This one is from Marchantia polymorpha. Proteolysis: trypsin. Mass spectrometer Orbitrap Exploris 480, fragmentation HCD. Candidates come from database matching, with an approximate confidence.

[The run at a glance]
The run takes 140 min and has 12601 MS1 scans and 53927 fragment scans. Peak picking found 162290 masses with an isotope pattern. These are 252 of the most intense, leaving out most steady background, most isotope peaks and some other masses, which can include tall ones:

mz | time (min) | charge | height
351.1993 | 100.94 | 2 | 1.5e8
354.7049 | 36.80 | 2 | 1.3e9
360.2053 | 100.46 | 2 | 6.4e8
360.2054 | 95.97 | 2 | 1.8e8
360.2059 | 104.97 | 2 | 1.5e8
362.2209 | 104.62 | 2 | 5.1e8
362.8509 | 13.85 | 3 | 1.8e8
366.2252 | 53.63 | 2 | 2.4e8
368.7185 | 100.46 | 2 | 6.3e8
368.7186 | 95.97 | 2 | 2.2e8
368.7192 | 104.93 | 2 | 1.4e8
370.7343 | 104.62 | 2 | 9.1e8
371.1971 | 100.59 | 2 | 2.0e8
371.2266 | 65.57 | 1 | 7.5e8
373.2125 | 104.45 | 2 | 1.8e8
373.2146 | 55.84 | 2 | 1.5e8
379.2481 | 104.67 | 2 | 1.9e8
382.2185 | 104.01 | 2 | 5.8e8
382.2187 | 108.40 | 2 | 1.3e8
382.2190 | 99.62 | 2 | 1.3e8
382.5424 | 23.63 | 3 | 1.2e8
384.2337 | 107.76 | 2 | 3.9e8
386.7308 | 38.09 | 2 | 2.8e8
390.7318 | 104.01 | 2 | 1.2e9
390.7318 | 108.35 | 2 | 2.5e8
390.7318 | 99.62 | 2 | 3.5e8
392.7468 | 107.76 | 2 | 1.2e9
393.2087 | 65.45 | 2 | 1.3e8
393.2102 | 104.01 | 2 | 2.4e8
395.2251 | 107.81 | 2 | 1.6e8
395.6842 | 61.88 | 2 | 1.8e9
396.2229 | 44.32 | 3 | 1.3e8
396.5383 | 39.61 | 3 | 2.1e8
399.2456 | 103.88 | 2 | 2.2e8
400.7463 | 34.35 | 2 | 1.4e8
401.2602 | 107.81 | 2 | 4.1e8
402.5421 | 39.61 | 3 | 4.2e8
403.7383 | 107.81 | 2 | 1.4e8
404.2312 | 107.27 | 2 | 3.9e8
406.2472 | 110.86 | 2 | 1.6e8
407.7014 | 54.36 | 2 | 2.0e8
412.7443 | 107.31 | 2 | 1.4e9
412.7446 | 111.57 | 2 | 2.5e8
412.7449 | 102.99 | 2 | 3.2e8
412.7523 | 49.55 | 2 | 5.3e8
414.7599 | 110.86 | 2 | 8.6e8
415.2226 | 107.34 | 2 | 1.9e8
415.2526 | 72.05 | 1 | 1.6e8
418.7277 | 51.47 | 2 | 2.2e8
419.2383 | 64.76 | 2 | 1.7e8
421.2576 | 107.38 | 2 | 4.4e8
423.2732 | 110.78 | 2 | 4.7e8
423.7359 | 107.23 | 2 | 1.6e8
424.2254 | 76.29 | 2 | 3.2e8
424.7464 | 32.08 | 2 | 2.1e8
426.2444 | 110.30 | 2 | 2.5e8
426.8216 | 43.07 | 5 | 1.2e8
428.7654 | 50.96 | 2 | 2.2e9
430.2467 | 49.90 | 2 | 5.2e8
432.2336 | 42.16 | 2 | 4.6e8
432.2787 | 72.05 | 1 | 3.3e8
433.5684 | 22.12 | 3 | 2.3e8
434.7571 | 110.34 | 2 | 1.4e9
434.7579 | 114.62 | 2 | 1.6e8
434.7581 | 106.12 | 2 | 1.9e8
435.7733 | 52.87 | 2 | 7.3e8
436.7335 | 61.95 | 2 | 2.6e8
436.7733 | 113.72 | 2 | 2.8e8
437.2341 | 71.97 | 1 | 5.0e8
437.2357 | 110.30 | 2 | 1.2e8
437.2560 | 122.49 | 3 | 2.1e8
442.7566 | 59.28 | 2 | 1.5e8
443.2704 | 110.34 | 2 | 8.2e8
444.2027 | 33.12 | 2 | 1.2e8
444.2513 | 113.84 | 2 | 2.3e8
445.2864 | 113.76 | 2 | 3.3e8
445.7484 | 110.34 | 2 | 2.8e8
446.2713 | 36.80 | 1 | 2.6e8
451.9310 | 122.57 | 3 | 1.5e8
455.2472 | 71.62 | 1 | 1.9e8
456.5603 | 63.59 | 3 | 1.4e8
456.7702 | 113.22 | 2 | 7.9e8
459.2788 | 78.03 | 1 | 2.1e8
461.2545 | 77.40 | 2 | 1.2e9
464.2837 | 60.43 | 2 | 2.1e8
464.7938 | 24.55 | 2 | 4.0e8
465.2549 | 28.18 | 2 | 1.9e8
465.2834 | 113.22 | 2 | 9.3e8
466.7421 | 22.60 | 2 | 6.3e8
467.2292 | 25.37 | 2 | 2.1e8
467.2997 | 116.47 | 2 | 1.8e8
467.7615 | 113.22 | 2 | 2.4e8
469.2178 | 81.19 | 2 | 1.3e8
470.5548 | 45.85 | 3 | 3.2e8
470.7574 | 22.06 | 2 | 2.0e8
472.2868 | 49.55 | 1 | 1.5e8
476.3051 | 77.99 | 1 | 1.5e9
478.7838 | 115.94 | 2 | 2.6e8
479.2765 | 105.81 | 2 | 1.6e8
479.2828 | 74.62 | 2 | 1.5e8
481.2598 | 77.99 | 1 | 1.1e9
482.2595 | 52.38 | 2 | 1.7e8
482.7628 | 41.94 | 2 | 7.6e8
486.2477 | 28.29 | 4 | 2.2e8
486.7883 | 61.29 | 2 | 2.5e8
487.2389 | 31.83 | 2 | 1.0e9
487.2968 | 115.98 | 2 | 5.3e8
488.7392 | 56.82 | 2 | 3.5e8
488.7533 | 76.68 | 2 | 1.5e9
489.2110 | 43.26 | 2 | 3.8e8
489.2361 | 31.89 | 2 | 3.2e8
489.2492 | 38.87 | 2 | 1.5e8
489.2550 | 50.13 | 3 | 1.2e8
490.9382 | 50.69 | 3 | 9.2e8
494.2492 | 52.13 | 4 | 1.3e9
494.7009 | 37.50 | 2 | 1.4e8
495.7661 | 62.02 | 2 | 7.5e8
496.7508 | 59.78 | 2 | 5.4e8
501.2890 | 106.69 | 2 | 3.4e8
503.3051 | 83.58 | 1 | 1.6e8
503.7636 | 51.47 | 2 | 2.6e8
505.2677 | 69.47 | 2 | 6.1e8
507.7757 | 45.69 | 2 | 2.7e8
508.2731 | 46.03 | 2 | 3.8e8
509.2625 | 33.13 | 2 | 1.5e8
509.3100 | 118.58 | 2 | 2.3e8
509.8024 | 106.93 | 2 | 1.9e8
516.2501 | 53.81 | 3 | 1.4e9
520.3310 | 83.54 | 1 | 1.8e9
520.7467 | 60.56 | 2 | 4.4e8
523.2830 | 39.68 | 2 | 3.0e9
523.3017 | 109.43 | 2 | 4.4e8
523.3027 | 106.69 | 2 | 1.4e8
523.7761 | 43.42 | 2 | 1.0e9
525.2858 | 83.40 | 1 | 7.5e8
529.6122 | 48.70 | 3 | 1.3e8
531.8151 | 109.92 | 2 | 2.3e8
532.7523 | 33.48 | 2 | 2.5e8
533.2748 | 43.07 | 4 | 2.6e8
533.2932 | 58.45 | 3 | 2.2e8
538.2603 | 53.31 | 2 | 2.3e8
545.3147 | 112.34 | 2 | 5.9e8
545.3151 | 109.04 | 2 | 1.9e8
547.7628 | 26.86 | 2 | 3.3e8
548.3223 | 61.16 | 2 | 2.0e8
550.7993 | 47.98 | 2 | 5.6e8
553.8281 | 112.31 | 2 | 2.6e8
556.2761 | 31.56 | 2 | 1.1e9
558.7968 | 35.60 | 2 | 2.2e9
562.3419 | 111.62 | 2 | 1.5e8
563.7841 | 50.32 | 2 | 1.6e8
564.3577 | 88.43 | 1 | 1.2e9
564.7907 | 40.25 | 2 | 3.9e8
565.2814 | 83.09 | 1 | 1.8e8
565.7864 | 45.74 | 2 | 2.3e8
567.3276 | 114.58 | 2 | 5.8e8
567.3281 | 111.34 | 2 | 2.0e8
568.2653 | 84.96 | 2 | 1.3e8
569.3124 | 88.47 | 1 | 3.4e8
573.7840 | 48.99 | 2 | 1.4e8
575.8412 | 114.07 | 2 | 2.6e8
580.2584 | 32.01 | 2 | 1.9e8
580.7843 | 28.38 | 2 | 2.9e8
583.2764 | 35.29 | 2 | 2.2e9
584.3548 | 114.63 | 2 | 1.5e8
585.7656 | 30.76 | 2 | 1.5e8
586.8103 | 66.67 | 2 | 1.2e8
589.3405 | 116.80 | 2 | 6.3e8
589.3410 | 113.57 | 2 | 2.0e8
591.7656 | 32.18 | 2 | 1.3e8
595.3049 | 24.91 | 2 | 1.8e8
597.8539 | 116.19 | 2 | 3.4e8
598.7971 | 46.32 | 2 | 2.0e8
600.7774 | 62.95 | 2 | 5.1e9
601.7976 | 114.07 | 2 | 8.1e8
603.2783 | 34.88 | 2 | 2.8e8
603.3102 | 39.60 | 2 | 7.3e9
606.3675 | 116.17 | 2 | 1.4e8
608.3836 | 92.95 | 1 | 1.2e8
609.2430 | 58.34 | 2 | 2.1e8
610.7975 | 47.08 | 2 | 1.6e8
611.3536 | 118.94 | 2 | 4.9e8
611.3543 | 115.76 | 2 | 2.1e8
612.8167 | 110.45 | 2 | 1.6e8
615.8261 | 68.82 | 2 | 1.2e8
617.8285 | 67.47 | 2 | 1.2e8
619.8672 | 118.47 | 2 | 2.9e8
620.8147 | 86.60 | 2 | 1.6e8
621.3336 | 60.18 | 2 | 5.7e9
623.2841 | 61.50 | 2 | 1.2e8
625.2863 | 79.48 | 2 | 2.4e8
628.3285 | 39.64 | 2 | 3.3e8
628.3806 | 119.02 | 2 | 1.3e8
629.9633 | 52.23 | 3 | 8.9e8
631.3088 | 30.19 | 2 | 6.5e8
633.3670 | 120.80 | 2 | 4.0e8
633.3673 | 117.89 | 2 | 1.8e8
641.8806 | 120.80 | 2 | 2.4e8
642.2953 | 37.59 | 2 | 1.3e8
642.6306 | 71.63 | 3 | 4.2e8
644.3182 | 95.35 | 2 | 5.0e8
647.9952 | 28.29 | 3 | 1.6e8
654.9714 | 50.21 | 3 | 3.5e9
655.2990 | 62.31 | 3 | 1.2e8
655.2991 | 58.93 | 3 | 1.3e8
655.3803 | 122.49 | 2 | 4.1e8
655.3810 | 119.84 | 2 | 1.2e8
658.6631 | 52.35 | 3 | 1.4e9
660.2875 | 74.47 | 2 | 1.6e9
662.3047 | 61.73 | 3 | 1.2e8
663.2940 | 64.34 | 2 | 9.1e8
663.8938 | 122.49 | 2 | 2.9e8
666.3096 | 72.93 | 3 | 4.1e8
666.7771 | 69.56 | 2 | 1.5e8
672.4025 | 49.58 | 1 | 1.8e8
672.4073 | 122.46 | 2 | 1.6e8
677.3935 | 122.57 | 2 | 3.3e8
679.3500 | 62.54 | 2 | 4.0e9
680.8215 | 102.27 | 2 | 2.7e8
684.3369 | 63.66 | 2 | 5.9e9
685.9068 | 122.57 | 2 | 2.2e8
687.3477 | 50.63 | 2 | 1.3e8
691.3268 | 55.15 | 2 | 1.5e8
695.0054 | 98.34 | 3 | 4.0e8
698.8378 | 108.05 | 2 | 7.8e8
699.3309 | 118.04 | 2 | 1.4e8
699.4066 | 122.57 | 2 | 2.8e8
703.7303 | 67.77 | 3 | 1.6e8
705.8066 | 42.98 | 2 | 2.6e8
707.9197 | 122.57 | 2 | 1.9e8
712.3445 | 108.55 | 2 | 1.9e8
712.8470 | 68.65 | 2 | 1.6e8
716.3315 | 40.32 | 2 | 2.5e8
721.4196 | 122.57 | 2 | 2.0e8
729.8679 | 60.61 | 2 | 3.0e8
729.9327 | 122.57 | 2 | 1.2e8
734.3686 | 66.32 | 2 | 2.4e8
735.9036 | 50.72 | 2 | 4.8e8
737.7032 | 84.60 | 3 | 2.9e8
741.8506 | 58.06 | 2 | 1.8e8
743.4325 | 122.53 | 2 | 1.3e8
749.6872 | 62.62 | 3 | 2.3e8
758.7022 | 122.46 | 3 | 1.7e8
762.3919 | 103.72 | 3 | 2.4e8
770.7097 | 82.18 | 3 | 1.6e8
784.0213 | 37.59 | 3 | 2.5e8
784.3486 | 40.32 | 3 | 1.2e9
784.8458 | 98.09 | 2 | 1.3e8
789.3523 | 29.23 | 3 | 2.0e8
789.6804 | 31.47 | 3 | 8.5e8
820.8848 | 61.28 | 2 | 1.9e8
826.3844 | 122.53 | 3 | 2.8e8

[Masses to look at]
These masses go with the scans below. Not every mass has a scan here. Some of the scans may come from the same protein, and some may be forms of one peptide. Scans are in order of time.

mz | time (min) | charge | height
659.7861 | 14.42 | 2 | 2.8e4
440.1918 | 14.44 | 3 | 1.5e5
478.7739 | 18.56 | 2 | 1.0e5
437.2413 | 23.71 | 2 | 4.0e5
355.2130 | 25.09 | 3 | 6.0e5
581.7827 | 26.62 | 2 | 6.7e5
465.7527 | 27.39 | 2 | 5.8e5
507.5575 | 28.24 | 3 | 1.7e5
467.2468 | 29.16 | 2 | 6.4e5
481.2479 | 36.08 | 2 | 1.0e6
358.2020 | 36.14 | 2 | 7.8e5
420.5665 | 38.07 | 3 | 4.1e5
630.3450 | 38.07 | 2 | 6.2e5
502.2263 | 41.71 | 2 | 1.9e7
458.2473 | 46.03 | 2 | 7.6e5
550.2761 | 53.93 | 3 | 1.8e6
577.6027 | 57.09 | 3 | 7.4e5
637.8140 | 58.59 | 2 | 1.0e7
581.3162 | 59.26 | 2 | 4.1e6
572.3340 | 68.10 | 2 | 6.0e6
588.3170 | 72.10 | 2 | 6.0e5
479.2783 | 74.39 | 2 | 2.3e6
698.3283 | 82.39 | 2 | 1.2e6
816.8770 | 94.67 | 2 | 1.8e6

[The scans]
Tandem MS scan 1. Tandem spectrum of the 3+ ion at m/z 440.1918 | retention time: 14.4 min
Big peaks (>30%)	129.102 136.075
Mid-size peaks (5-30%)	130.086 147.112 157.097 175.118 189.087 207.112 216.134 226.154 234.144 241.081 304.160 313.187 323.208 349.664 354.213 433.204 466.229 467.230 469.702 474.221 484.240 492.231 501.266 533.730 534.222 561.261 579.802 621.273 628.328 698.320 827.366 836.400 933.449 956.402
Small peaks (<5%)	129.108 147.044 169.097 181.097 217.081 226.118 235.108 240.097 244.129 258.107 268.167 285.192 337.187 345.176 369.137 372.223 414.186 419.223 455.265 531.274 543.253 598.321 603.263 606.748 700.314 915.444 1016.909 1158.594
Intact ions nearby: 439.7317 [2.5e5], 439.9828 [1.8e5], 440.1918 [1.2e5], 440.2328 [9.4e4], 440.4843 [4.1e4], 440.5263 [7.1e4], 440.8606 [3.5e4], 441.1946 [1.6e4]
Explained peaks: y1 +R = 175.118, y2 +E = 304.160, y3 +E = 433.204, y4 +Q = 561.261, y5 +H = 698.320, y5++ = 349.664, y6 +E = 827.366, y6++ = 414.186, y7 +E = 956.402, b2 +AY = 235.108, y4-H2O = 543.253, y7-H2O++ = 469.702, y8-H2O++ = 533.730, y8-NH3++ = 534.222, a2 = 207.112, Y immonium = 136.075
Ranking:
  AYQEEHQEER | 99%

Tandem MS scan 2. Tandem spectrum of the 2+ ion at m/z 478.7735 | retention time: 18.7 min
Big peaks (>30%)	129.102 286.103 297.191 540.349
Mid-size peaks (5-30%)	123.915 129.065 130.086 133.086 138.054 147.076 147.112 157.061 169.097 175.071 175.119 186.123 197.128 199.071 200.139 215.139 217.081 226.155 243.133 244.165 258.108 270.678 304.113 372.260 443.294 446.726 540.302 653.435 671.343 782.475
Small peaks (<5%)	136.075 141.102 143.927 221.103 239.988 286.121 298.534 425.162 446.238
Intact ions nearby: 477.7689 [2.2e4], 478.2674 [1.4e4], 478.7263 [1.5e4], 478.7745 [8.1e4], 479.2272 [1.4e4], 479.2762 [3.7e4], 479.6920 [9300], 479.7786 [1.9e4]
Explained peaks: y1 +K = 147.112, y2 +P = 244.165, y3 +K = 372.260, y4 +A = 443.294, y5 +P = 540.349, y5++ = 270.678, y6 +I = 653.435, y7 +E = 782.475, b2 +SS = 175.071, b3 +E = 304.113, y1-H2O = 129.102, y1-NH3 = 130.086, y2-H2O = 226.155, b2-H2O = 157.061, b3-H2O = 286.103, a2 = 147.076, internal-PA-CO = 141.102, internal-PA = 169.097, internal-SE-H2O = 199.071, internal-AK = 200.139, internal-EI-CO = 215.139, internal-SE = 217.081, internal-EI = 243.133, internal-PAK = 297.191
Ranking:
  SSEIPAKPK | 99%

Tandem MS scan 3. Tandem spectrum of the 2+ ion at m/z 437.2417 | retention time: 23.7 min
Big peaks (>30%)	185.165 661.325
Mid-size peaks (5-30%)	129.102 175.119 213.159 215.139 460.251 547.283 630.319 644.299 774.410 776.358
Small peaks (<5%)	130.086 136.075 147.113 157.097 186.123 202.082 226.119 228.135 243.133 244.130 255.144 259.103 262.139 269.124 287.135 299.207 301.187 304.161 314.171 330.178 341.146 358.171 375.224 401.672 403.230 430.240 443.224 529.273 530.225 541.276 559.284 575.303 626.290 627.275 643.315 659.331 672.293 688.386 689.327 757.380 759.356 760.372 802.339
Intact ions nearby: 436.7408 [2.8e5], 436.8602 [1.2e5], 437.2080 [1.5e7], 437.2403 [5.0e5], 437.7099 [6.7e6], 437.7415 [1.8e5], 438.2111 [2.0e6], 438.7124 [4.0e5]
Explained peaks: y1 +R = 175.119, y2 +E = 304.161, y3 +V = 403.230, y4 +G = 460.251, y5 +S = 547.283, y6 +N = 661.325, y7 +I = 774.410, b2 +VI = 213.159, y2-NH3 = 287.135, y4-NH3 = 443.224, y5-H2O = 529.273, y6-H2O = 643.315, y6-NH3 = 644.299, y7-NH3 = 757.380, a2 = 185.165, a3 = 299.207, internal-GV-CO = 129.102, internal-GV = 157.097, internal-NS = 202.082, internal-SGV-H2O = 226.119, internal-IN = 228.135, internal-SGV = 244.130, internal-NSG = 259.103, internal-NSGV = 358.171
Ranking:
  VINSGVER | 99%
Apparently also in the isolation window: LEAEGTPR, 2+, precursor 436.73. Ions: b2 = 243.133, b3 = 314.171, y4 = 430.240, y5 = 559.284, y6 = 630.319

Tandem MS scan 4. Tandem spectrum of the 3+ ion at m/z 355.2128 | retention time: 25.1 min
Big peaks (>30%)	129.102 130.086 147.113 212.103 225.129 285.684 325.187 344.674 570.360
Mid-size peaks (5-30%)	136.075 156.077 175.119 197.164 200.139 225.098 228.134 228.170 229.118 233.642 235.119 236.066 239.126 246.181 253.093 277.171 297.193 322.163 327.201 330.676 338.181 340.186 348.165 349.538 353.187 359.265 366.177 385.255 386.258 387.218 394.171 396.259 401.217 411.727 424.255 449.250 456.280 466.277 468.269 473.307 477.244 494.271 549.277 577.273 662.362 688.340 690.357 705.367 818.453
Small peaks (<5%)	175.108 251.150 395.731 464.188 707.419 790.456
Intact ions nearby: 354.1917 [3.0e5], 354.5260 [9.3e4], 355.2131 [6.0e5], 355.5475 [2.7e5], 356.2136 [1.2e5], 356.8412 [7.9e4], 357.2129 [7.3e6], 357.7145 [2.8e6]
Explained peaks: y1 +K = 147.113, y2 +V = 246.181, y3 +I = 359.265, y4 +N = 473.307, y5 +P = 570.360, y5++ = 285.684, y6 +H = 707.419, y7++ +D = 411.727, y8++ +L = 468.269, b4 = 494.271, b6 +PN = 705.367, b6++ = 353.187, b7 +I = 818.453, y1-H2O = 129.102, y1-NH3 = 130.086, y2-H2O = 228.170, y4-NH3 = 456.280, y5-NH3++ = 277.171, b3-NH3 = 340.186, b4-NH3 = 477.244, b4-NH3++ = 239.126, b6-NH3 = 688.340, b6-NH3++ = 344.674, b7-NH3++ = 401.217, a4 = 466.277, a7 = 790.456, precursor-NH3+++ = 349.538, internal-NI-CO = 200.139, internal-PN = 212.103, internal-DH-CO = 225.098, internal-NI = 228.134, internal-LD = 229.118, internal-HP = 235.119, internal-DH = 253.093, internal-PNI = 325.187, internal-NIV = 327.201, internal-LDH = 366.177, internal-PNIV = 424.255, internal-DHPN = 464.188
Ranking:
  KLDHPNIVK | 99%

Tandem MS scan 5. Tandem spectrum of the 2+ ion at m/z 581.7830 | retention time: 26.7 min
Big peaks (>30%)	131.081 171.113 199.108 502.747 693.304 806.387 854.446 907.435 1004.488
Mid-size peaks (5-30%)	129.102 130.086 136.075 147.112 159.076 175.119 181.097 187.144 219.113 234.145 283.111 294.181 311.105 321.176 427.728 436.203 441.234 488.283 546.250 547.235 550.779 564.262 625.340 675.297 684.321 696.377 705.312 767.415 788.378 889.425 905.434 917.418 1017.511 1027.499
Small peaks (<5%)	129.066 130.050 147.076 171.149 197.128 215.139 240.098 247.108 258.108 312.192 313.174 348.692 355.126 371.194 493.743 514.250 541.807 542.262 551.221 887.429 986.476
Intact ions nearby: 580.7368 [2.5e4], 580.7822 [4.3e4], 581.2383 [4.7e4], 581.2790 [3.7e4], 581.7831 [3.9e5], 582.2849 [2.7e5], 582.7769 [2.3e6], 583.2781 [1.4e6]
Explained peaks: y1 +K = 147.112, y2 +S = 234.145, y3 +S = 321.176, y4 +D = 436.203, y5 +Q = 564.262, y6 +E = 693.304, y7 +I = 806.387, y8 +T = 907.435, y9 +P = 1004.488, y9++ = 502.747, b2 +SA = 159.076, y1-H2O = 129.102, y1-NH3 = 130.086, y5-H2O = 546.250, y5-NH3 = 547.235, y6-H2O = 675.297, y7-H2O = 788.378, y8-H2O = 889.425, y9-H2O = 986.476, y9-H2O++ = 493.743, a2 = 131.081, internal-PT-CO = 171.113, internal-PT-H2O = 181.097, internal-TI-CO = 187.144, internal-TI-H2O = 197.128, internal-PT = 199.108, internal-TI = 215.139, internal-EQ-H2O = 240.098, internal-EQ = 258.108, internal-PTI-H2O = 294.181, internal-PTI = 312.192, internal-IEQ = 371.194, internal-PTIE = 441.234, internal-PTIEQD = 684.321
Ranking:
  SAPTIEQDSSK | 99%
Apparently also in the isolation window: M(ox)YSAAHEAIR, 2+, precursor 582.78. Ions: y1 = 175.119, b2 = 311.105, y4 = 488.283, y5 = 625.340, y6 = 696.377, y7 = 767.415, y8 = 854.446, y9 = 1017.511

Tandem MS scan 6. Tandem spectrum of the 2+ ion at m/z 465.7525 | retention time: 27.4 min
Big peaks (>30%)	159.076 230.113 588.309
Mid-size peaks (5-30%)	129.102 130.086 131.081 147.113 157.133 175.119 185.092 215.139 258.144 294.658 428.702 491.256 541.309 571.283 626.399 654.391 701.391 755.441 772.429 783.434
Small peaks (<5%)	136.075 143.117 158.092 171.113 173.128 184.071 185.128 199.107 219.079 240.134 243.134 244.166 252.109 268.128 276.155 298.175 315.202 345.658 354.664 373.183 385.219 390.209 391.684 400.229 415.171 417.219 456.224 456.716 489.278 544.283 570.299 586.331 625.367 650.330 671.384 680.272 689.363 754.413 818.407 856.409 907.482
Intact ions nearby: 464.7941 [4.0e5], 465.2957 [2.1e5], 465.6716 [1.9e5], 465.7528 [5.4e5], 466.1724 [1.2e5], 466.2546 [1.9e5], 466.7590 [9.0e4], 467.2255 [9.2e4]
Explained peaks: y1 +R = 175.119, y3 +SQ = 390.209, y4 +T = 491.256, y5 +P = 588.309, y5++ = 294.658, y6 +L = 701.391, y7 +A = 772.429, b2 +SA = 159.076, b3 +A = 230.113, y1-NH3 = 158.092, y3-NH3 = 373.183, y5-H2O = 570.299, y5-NH3 = 571.283, y7-H2O = 754.413, a2 = 131.081, internal-AL-CO = 157.133, internal-PT-CO = 171.113, internal-AL = 185.128, internal-PT = 199.107
Ranking:
  SAALPTSQR | 99%

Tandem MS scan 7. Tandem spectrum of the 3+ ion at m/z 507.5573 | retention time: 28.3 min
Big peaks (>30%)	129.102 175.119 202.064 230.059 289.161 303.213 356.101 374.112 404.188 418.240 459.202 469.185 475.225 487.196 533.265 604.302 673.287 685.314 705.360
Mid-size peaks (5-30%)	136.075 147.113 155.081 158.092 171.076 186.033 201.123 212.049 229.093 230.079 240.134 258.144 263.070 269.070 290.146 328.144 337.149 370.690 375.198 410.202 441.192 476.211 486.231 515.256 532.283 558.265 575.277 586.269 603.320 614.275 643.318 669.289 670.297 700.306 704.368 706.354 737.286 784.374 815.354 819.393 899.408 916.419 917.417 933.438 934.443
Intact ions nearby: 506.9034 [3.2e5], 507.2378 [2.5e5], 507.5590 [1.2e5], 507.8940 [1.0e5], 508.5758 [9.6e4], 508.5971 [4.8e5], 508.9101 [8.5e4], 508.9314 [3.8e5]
Explained peaks: y1 +R = 175.119, y3 +GG = 289.161, y4 +D = 404.188, y5 +A = 475.225, y7 +DM(ox) = 737.286, b6 = 614.275, b7 +A = 685.314, b8 +V = 784.374, b9 +D = 899.408, y1-NH3 = 158.092, y6-CH4SO = 558.265, y7-CH4SO = 673.287
Ranking:
  KGPDSEAVDM(ox)ADGGR | 99%

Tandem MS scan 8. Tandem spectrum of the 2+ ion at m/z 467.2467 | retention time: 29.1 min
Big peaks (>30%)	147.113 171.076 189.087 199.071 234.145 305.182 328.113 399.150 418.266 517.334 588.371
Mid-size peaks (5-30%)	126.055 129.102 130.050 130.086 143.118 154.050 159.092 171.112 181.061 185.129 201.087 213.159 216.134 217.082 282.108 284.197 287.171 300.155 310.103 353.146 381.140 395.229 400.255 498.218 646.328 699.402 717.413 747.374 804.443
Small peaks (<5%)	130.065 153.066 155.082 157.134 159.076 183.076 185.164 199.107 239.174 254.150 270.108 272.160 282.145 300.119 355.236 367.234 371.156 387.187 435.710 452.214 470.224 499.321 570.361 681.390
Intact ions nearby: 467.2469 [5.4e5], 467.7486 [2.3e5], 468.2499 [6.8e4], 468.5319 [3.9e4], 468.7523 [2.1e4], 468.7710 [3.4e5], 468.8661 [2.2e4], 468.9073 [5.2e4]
Explained peaks: y1 +K = 147.113, y2 +S = 234.145, y3 +A = 305.182, y4 +L = 418.266, y5 +V = 517.334, y6 +A = 588.371, y7 +E = 717.413, y8 +S = 804.443, b2 +ES = 217.082, y1-H2O = 129.102, y1-NH3 = 130.086, y2-H2O = 216.134, y3-H2O = 287.171, y4-H2O = 400.255, y5-H2O = 499.321, y6-H2O = 570.361, y7-H2O = 699.402, b2-H2O = 199.071, b3-H2O = 328.113, b4-H2O = 399.150, b5-H2O = 498.218, a2 = 189.087, internal-AV-CO = 143.118, internal-LA-CO = 157.134, internal-AS = 159.076, internal-AV = 171.112, internal-EA-H2O = 183.076, internal-LA = 185.129, internal-VL-CO = 185.164, internal-EA = 201.087, internal-VL = 213.159, internal-LAS-H2O = 254.150, internal-LAS = 272.160, internal-EAV-H2O = 282.145, internal-AVL = 284.197, internal-EAV = 300.155, internal-AVLA = 355.236, internal-SEAV = 387.187
Ranking:
  ESEAVLASK | 99%

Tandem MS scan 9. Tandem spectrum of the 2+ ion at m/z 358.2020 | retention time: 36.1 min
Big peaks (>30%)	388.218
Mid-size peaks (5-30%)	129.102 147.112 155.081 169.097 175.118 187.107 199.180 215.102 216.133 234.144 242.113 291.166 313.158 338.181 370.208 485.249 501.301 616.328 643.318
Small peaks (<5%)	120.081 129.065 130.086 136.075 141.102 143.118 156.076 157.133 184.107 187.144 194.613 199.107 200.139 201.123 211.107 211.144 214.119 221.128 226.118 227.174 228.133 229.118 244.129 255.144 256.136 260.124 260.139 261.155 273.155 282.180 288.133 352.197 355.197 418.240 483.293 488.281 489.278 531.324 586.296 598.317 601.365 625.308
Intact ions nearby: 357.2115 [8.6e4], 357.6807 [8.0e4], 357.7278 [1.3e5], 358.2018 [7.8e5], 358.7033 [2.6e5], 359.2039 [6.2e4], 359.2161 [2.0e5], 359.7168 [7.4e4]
Explained peaks: y1 +K = 147.112, y2 +S = 234.144, y3 +G = 291.166, y4 +P = 388.218, y4++ = 194.613, y5 +I = 501.301, y6 +D = 616.328, b2 +VD = 215.102, y1-H2O = 129.102, y1-NH3 = 130.086, y2-H2O = 216.133, y3-H2O = 273.155, y4-H2O = 370.208, y5-H2O = 483.293, y6-H2O = 598.317, a2 = 187.107, internal-PG = 155.081, internal-DI-CO = 201.123, internal-IP = 211.144, internal-DI = 229.118, internal-PGS = 242.113, internal-IPGS = 355.197
Ranking:
  VDIPGSK | 99%

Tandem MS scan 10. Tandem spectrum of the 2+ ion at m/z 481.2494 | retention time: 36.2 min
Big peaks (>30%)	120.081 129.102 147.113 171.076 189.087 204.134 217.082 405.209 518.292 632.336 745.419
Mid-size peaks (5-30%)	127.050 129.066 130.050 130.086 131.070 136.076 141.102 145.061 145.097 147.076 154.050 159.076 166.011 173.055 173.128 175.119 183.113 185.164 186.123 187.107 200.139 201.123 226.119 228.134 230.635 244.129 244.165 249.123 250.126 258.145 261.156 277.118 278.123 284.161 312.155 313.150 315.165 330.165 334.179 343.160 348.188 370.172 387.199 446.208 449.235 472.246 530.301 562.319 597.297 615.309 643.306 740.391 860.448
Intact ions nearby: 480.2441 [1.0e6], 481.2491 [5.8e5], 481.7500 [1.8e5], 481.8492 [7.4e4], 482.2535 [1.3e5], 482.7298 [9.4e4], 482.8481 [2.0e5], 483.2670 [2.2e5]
Explained peaks: y1 +K = 147.113, y2 +N = 261.156, y3 +S = 348.188, y4 +G = 405.209, y5 +L = 518.292, y6 +N = 632.336, y7 +I = 745.419, y8 +D = 860.448, b2 +TD = 217.082, b3 +I = 330.165, y1-H2O = 129.102, y1-NH3 = 130.086, y2-NH3 = 244.129, y4-H2O = 387.199, y6-NH3 = 615.309, b3-H2O = 312.155, a2 = 189.087, precursor-H2O++ = 472.246, internal-GS-H2O = 127.050, internal-GS = 145.061, internal-IN-CO = 200.139, internal-IN = 228.134, internal-LGS = 258.145, internal-DIN = 343.160
Ranking:
  TDINLGSNK | 99%

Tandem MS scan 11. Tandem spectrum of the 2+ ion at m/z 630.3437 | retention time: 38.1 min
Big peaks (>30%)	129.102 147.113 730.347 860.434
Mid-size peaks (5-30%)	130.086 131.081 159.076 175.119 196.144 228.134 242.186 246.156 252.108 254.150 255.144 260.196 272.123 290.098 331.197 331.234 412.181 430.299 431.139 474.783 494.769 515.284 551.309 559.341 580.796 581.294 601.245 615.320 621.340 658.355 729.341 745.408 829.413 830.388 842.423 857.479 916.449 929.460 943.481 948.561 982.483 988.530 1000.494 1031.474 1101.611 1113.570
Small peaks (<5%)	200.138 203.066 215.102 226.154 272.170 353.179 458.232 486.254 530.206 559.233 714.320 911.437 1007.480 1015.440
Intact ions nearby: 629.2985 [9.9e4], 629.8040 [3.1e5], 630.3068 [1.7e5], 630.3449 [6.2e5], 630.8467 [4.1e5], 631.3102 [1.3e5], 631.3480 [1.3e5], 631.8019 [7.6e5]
Explained peaks: y1 +K = 147.113, y2 +I = 260.196, y3 +A = 331.234, y4 +V = 430.299, y5 +E = 559.341, y7 +GE = 745.408, y8 +D = 860.434, y9 +K = 988.530, y9++ = 494.769, y10 +L = 1101.611, y10++ = 551.309, b2 +GT = 159.076, b5 +LKD = 515.284, b8 +GEE = 830.388, b9 +V = 929.460, b10 +A = 1000.494, b11 +I = 1113.570, y1-H2O = 129.102, y1-NH3 = 130.086, y2-H2O = 242.186, y8-H2O = 842.423, y9-NH3++ = 486.254, b3-H2O = 254.150, b9-H2O = 911.437, b10-H2O = 982.483, a2 = 131.081, precursor-H2O++ = 621.340, internal-DGEE = 431.139
Ranking:
  GTLKDGEEVAIK | 99%

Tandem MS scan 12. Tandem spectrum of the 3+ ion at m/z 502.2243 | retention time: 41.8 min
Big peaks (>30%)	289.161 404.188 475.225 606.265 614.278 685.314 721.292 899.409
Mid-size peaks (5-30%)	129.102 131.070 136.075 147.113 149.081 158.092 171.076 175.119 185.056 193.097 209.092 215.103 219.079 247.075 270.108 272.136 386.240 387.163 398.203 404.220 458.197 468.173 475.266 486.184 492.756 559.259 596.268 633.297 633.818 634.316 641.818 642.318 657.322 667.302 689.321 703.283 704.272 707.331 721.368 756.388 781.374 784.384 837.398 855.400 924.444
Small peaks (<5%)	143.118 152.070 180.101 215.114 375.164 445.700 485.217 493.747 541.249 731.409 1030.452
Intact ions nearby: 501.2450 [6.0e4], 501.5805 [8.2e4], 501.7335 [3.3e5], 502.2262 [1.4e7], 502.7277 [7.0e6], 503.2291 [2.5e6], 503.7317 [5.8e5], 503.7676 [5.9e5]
Relative to scan 7, this peptide measures about 16.00 Da lighter. The peaks in common include that scan's b6, b7, b8, b9, y1, y3, y4 and y5. Moved by the same mass: that scan's y7 to 721.292.
Explained peaks: y1 +R = 175.119, y3 +GG = 289.161, y4 +D = 404.188, y5 +A = 475.225, y6 +M = 606.265, y7 +D = 721.292, b4 = 398.203, b6 +SE = 614.278, b7 +A = 685.314, b8 +V = 784.384, b9 +D = 899.409, b10 +M = 1030.452, y1-NH3 = 158.092, y2-NH3 = 215.114, y3-NH3 = 272.136, y4-NH3 = 387.163, y5-NH3 = 458.197, y7-H2O = 703.283, y7-NH3 = 704.272, b6-H2O = 596.268, b7-H2O = 667.302, a7 = 657.322, a8 = 756.388, internal-VD = 215.103, internal-DM-CO = 219.079, internal-DM = 247.075, internal-GPD = 270.108
Ranking:
  KGPDSEAVDMADGGR | 90%

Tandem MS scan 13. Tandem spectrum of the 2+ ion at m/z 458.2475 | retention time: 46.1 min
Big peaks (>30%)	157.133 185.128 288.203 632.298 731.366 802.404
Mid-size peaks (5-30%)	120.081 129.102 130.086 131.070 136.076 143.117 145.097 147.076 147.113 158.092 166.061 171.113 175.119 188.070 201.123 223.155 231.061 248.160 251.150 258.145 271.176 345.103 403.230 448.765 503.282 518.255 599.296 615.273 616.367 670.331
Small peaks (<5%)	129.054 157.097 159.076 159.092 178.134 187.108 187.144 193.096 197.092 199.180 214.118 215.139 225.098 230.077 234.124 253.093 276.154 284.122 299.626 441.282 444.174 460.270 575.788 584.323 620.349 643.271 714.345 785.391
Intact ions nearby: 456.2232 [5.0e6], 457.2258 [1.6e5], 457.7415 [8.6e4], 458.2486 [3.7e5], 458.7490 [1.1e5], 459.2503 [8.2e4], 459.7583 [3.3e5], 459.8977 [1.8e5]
Explained peaks: y1 +R = 175.119, y2 +I = 288.203, y3 +D = 403.230, y4 +D = 518.255, y5 +N = 632.298, y6 +V = 731.366, y7 +A = 802.404, b2 +LA = 185.128, y1-NH3 = 158.092, y2-NH3 = 271.176, y5-NH3 = 615.273, y6-NH3 = 714.345, a2 = 157.133, internal-AV-CO = 143.117, internal-AV = 171.113, internal-VN = 214.118, internal-ND = 230.077, internal-DD = 231.061, internal-NDD = 345.103, internal-VNDD = 444.174
Ranking:
  LAVNDDIR | 99%

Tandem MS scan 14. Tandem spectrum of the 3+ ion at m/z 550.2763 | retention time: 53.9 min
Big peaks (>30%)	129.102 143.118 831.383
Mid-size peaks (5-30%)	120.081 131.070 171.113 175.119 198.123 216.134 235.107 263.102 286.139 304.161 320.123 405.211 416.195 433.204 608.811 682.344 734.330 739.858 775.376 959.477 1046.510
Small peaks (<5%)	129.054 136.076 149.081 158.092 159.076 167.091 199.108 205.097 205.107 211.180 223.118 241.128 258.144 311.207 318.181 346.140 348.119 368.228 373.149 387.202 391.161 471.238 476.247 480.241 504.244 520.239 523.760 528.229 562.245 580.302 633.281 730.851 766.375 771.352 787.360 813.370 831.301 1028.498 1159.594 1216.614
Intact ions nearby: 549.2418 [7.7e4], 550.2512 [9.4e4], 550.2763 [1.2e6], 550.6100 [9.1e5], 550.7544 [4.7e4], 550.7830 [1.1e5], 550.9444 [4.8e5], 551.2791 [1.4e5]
Explained peaks: y1 +R = 175.119, y2 +E = 304.161, y4 +EE = 562.245, y5 +A = 633.281, y6 +T = 734.330, y7 +P = 831.383, y7++ = 416.195, y8 +K = 959.477, y8++ = 480.241, y9 +S = 1046.510, y9++ = 523.760, y10 +L = 1159.594, y10++ = 580.302, y12++ +FG = 682.344, y13++ +D = 739.858, y14++ +A = 775.376, b2 +VA = 171.113, b3 +D = 286.139, b4 +F = 433.204, b12 = 1216.614, b12++ = 608.811, y1-NH3 = 158.092, y7-H2O = 813.370, y8-H2O++ = 471.238, y9-H2O = 1028.498, y13-H2O++ = 730.851, y14-H2O++ = 766.375, a2 = 143.118, a3 = 258.144, a4 = 405.211, internal-SK-H2O = 198.123, internal-PT = 199.108, internal-FG = 205.097, internal-SK = 216.134, internal-DF-CO = 235.107, internal-DF = 263.102, internal-FGL = 318.181, internal-DFG = 320.123, internal-ADFG = 391.161, internal-PTAEE = 528.229, F immonium = 120.081
Ranking:
  VADFGLSKPTAEEER | 99%

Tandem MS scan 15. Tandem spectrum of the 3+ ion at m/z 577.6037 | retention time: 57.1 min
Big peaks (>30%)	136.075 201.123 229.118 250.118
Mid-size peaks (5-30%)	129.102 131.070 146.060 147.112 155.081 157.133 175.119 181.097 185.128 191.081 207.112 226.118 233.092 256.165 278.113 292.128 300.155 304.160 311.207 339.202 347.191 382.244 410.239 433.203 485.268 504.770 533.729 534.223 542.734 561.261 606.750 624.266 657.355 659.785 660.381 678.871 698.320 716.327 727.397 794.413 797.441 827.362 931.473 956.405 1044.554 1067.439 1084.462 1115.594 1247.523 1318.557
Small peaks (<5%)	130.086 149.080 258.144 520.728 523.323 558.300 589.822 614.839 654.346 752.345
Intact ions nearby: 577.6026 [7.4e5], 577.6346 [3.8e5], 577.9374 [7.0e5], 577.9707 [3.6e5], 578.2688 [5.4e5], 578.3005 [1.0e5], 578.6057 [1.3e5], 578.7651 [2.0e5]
Against scan 1, this peptide measures about 412.24 Da heavier. Shared peaks include that scan's y1, y2, y3, y4, y5, y6 and y7.
Explained peaks: y1 +R = 175.119, y2 +E = 304.160, y3 +E = 433.203, y4 +Q = 561.261, y5 +H = 698.320, y6 +E = 827.362, y7 +E = 956.405, y8 +Q = 1084.462, y8++ = 542.734, y9 +Y = 1247.523, y9++ = 624.266, y10 +A = 1318.557, y10++ = 659.785, y11++ +L = 716.327, b2 +DL = 229.118, b3 +A = 300.155, y8-NH3 = 1067.439, y8-H2O++ = 533.729, y8-NH3++ = 534.223, a2 = 201.123, internal-LA-CO = 157.133, internal-LA = 185.128, internal-ALA = 256.165, internal-YQ = 292.128, Y immonium = 136.075
Ranking:
  DLALAYQEEHQEER | 99%

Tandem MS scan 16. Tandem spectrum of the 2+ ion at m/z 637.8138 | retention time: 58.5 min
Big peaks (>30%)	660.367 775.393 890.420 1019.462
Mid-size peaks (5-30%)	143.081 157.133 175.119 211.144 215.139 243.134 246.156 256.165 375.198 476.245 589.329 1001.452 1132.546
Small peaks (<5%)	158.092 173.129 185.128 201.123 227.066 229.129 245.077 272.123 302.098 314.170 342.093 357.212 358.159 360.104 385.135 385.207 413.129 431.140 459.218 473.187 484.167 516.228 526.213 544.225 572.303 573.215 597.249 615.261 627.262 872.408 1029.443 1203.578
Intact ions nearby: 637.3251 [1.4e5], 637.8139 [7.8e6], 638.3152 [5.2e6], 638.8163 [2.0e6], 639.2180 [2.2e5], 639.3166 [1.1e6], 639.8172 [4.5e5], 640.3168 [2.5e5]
Explained peaks: y1 +R = 175.119, y8 = 890.420, y9 +E = 1019.462, y10 +I = 1132.546, y11 +A = 1203.578, b2 +AA = 143.081, b3 +I = 256.165, b4 +E = 385.207, y1-NH3 = 158.092, y9-H2O = 1001.452, a4 = 357.212, internal-AI-CO = 157.133, internal-AI = 185.128, internal-IE-CO = 215.139, internal-ED-H2O = 227.066, internal-IE = 243.134, internal-ED = 245.077, internal-SPS = 272.123, internal-AIE = 314.170, internal-EDL = 358.159
Ranking:
  AAIESPSSEDLR | 98%

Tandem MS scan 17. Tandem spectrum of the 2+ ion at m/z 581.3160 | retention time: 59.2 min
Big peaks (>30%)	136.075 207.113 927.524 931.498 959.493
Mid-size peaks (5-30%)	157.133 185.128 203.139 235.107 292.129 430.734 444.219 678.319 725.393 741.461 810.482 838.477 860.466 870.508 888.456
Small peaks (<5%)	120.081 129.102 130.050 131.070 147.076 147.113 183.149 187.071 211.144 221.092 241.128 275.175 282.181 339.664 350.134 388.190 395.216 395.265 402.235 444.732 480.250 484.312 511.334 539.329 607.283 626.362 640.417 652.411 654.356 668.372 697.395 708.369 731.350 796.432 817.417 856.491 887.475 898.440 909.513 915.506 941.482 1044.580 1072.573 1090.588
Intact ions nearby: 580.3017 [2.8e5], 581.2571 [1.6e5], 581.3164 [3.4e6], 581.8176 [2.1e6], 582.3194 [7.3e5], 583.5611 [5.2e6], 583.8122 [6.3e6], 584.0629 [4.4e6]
Explained peaks: y6 = 741.461, y7 +E = 870.508, y8 +G = 927.524, y9 +Y = 1090.588, b2 +AY = 235.107, b3 +G = 292.129, y8-H2O = 909.513, y9-H2O = 1072.573, a2 = 207.113, internal-LP-CO = 183.149, internal-GE = 187.071, internal-LP = 211.144, internal-YG = 221.092, internal-YGE = 350.134, Y immonium = 136.075
Ranking:
  AYGELPDKIR | 40%
  another sequence or form | 60%

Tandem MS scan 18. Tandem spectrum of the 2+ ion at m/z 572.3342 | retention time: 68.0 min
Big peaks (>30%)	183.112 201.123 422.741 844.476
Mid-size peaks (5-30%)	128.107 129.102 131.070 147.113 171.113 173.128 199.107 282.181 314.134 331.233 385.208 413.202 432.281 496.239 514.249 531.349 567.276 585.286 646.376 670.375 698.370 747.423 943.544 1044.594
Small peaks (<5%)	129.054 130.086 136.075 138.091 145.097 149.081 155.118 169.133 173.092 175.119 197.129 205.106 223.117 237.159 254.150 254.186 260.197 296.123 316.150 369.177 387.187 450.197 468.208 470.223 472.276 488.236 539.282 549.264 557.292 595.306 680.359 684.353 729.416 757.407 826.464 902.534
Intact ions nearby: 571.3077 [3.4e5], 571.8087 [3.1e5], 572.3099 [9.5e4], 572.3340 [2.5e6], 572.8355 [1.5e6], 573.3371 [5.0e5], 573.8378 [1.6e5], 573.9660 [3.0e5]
Explained peaks: y1 +K = 147.113, y2 +L = 260.197, y3 +A = 331.233, y4 +T = 432.281, y5 +V = 531.349, y6 +D = 646.376, y7 +T = 747.423, y8 +P = 844.476, y8++ = 422.741, y9 +V = 943.544, y9++ = 472.276, y10 +T = 1044.594, b2 +VT = 201.123, y1-H2O = 129.102, y1-NH3 = 130.086, y7-H2O = 729.416, y8-H2O = 826.464, b2-H2O = 183.112, b3-H2O = 282.181, b6-H2O = 595.306, a2 = 173.128, internal-TA-CO = 145.097, internal-VP-CO = 169.133, internal-PT-CO = 171.113, internal-TA = 173.092, internal-VP = 197.129, internal-PT = 199.107, internal-PTD-H2O = 296.123, internal-PTD = 314.134, internal-TDV = 316.150, internal-DVTA = 387.187, internal-VPTD = 413.202, internal-PTDVT = 514.249, internal-PTDVTA = 585.286
Ranking:
  VTVPTDVTALK | 99%

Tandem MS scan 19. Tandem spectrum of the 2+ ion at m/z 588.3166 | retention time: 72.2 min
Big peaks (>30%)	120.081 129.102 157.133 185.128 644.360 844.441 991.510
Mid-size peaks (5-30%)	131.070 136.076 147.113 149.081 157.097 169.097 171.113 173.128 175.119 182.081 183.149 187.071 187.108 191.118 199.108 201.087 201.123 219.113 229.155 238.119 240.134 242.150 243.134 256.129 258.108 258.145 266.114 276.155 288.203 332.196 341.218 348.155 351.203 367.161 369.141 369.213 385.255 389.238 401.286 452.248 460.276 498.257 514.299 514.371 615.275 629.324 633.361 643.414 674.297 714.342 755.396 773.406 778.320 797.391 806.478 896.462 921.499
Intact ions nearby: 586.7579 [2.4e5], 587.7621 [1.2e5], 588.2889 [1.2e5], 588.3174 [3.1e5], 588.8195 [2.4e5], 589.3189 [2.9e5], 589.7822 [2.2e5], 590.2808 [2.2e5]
Explained peaks: y1 +K = 147.113, y2 +E = 276.155, y3 +L = 389.238, y4 +A = 460.276, y6 +PS = 644.360, y7 +E = 773.406, y8 +A = 844.441, y9 +F = 991.510, b2 +AI = 185.128, b3 +F = 332.196, b6 +AEP = 629.324, y1-H2O = 129.102, y2-H2O = 258.145, y7-H2O = 755.396, a2 = 157.133, internal-FA-CO = 191.118, internal-AE = 201.087, internal-FA = 219.113, internal-PSA-H2O = 238.119, internal-LE = 243.134, internal-PSA = 256.129, internal-FAE = 348.155, internal-PSAL = 369.213, internal-PSALE = 498.257, F immonium = 120.081
Ranking:
  AIFAEPSALEK | 99%

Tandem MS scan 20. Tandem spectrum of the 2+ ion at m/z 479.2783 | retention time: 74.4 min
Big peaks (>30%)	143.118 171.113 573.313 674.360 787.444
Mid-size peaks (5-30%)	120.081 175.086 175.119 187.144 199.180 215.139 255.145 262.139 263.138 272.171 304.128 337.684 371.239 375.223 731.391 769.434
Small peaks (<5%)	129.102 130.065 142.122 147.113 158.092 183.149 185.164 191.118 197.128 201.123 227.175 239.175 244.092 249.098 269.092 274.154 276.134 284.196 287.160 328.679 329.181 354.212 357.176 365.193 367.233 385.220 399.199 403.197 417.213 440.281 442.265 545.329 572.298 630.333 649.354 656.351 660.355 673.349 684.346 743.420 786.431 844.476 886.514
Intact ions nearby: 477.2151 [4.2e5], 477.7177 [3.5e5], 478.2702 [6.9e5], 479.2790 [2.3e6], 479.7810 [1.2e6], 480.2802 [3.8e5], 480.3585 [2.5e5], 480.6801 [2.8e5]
Explained peaks: no assignments
Ranking: no peptide assigned
Some peaks fit a peptide that may have been co-isolated: LIADGLLDK, 2+, precursor 479.28. Ions: y1 = 147.113, b2 = 227.175, y2 = 262.139, y3 = 375.223, y5 = 545.329, y6 = 660.355, y7 = 731.391, y8 = 844.476

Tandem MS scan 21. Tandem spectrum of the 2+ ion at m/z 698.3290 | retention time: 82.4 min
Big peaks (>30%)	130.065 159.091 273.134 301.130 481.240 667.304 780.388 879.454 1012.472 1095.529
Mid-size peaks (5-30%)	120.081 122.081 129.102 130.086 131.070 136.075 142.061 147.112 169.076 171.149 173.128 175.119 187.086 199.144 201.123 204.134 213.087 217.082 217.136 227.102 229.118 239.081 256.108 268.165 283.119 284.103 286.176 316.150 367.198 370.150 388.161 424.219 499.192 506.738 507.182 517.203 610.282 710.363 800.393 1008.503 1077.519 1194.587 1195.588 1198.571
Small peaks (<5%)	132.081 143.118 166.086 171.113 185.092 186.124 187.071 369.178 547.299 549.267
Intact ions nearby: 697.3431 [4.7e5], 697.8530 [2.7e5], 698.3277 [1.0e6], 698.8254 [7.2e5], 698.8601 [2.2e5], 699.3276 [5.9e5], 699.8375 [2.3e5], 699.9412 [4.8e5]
Explained peaks: y1 +K = 147.112, y2 +G = 204.134, y3 +Y = 367.198, y4 +G = 424.219, y5 +G = 481.240, y6 +E = 610.282, y7 +G = 667.304, y8 +L = 780.388, y9 +V = 879.454, y10 +E = 1008.503, y11 +S = 1095.529, b2 +NW = 301.130, b3 +S = 388.161, b4 +E = 517.203, y1-H2O = 129.102, y1-NH3 = 130.086, y2-H2O = 186.124, y11-H2O = 1077.519, b2-H2O = 283.119, b2-NH3 = 284.103, b3-H2O = 370.150, b4-H2O = 499.192, a2 = 273.134, internal-LG-CO = 143.118, internal-LG = 171.113, internal-GE = 187.071, internal-EV-CO = 201.123, internal-SE = 217.082, internal-EV = 229.118, internal-SEV = 316.150, Y immonium = 136.075, W immonium = 159.091
Ranking:
  NWSEVLGEGGYGK | 99%

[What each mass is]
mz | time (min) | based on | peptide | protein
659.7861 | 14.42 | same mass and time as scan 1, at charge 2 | AYQEEHQEER | Vacuolar protein 8 (A0A176VVL9)
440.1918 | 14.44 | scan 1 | AYQEEHQEER | Vacuolar protein 8 (A0A176VVL9)
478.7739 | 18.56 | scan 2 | SSEIPAKPK | Nuclear pore complex protein NUP1 (A0AAF6AXW0)
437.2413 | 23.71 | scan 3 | VINSGVER | Nuclear pore complex protein NUP1 (A0AAF6AXW0)
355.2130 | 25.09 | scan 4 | KLDHPNIVK | Protein kinase domain-containing protein (A0A176VW18)
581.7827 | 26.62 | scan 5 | SAPTIEQDSSK | Nuclear pore complex protein NUP1 (A0AAF6AXW0)
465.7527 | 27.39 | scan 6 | SAALPTSQR | Nuclear pore complex protein NUP1 (A0AAF6AXW0)
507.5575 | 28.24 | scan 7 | KGPDSEAVDM(ox)ADGGR | Vacuolar protein 8 (A0A176VVL9)
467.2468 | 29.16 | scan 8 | ESEAVLASK | Nuclear pore complex protein NUP1 (A0AAF6AXW0)
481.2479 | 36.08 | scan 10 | TDINLGSNK | Protein kinase domain-containing protein (A0AAF6BKD9)
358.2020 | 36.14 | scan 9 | VDIPGSK | Protein kinase domain-containing protein (A0AAF6BKD9)
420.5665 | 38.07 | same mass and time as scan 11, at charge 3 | GTLKDGEEVAIK | Protein kinase domain-containing protein (A0AAF6BKD9)
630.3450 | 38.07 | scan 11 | GTLKDGEEVAIK | Protein kinase domain-containing protein (A0AAF6BKD9)
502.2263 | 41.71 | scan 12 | KGPDSEAVDMADGGR | Vacuolar protein 8 (A0A176VVL9)
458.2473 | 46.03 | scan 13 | LAVNDDIR | Vacuolar protein 8 (A0A176VVL9)
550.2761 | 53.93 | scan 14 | VADFGLSKPTAEEER | Protein kinase domain-containing protein (A0AAF6BKD9)
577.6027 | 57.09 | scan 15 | DLALAYQEEHQEER | Vacuolar protein 8 (A0A176VVL9)
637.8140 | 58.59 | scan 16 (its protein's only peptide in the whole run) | AAIESPSSEDLR | Uncharacterized protein (A0A176WA52) (rests on one peptide)
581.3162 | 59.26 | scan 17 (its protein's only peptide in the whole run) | AYGELPDKIR (only a guess) | Uncharacterized protein (A0A176WA94), if the peptide is right (rests on one peptide)
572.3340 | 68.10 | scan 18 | VTVPTDVTALK | Protein kinase domain-containing protein (A0AAF6BKD9)
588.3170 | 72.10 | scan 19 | AIFAEPSALEK | Vacuolar protein 8 (A0A176VVL9)
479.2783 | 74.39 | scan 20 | not assigned | -
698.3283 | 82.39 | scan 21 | NWSEVLGEGGYGK | Protein kinase domain-containing protein (A0AAF6BKD9)
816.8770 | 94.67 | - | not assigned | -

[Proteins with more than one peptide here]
- Scans 1, 7, 12, 13, 15 and 19: 5 peptides of Vacuolar protein 8 (AXG93_4242s1210, A0A176VVL9). These scans cover residues 212-240, 735-745 and 769-776 of its 1081 residues.
- Scans 2, 3, 5, 6 and 8: 5 peptides of Nuclear pore complex protein NUP1 (Mp_3g05990, A0AAF6AXW0). These scans cover residues 218-225, 483-491, 605-613, 653-661 and 1024-1034 of its 1419 residues.
- Scans 9, 10, 11, 14, 18 and 21: 6 peptides of Protein kinase domain-containing protein (Mp_5g20400, A0AAF6BKD9). These scans cover residues 30-40, 278-286, 644-656, 660-671, 783-797 and 927-933 of its 980 residues.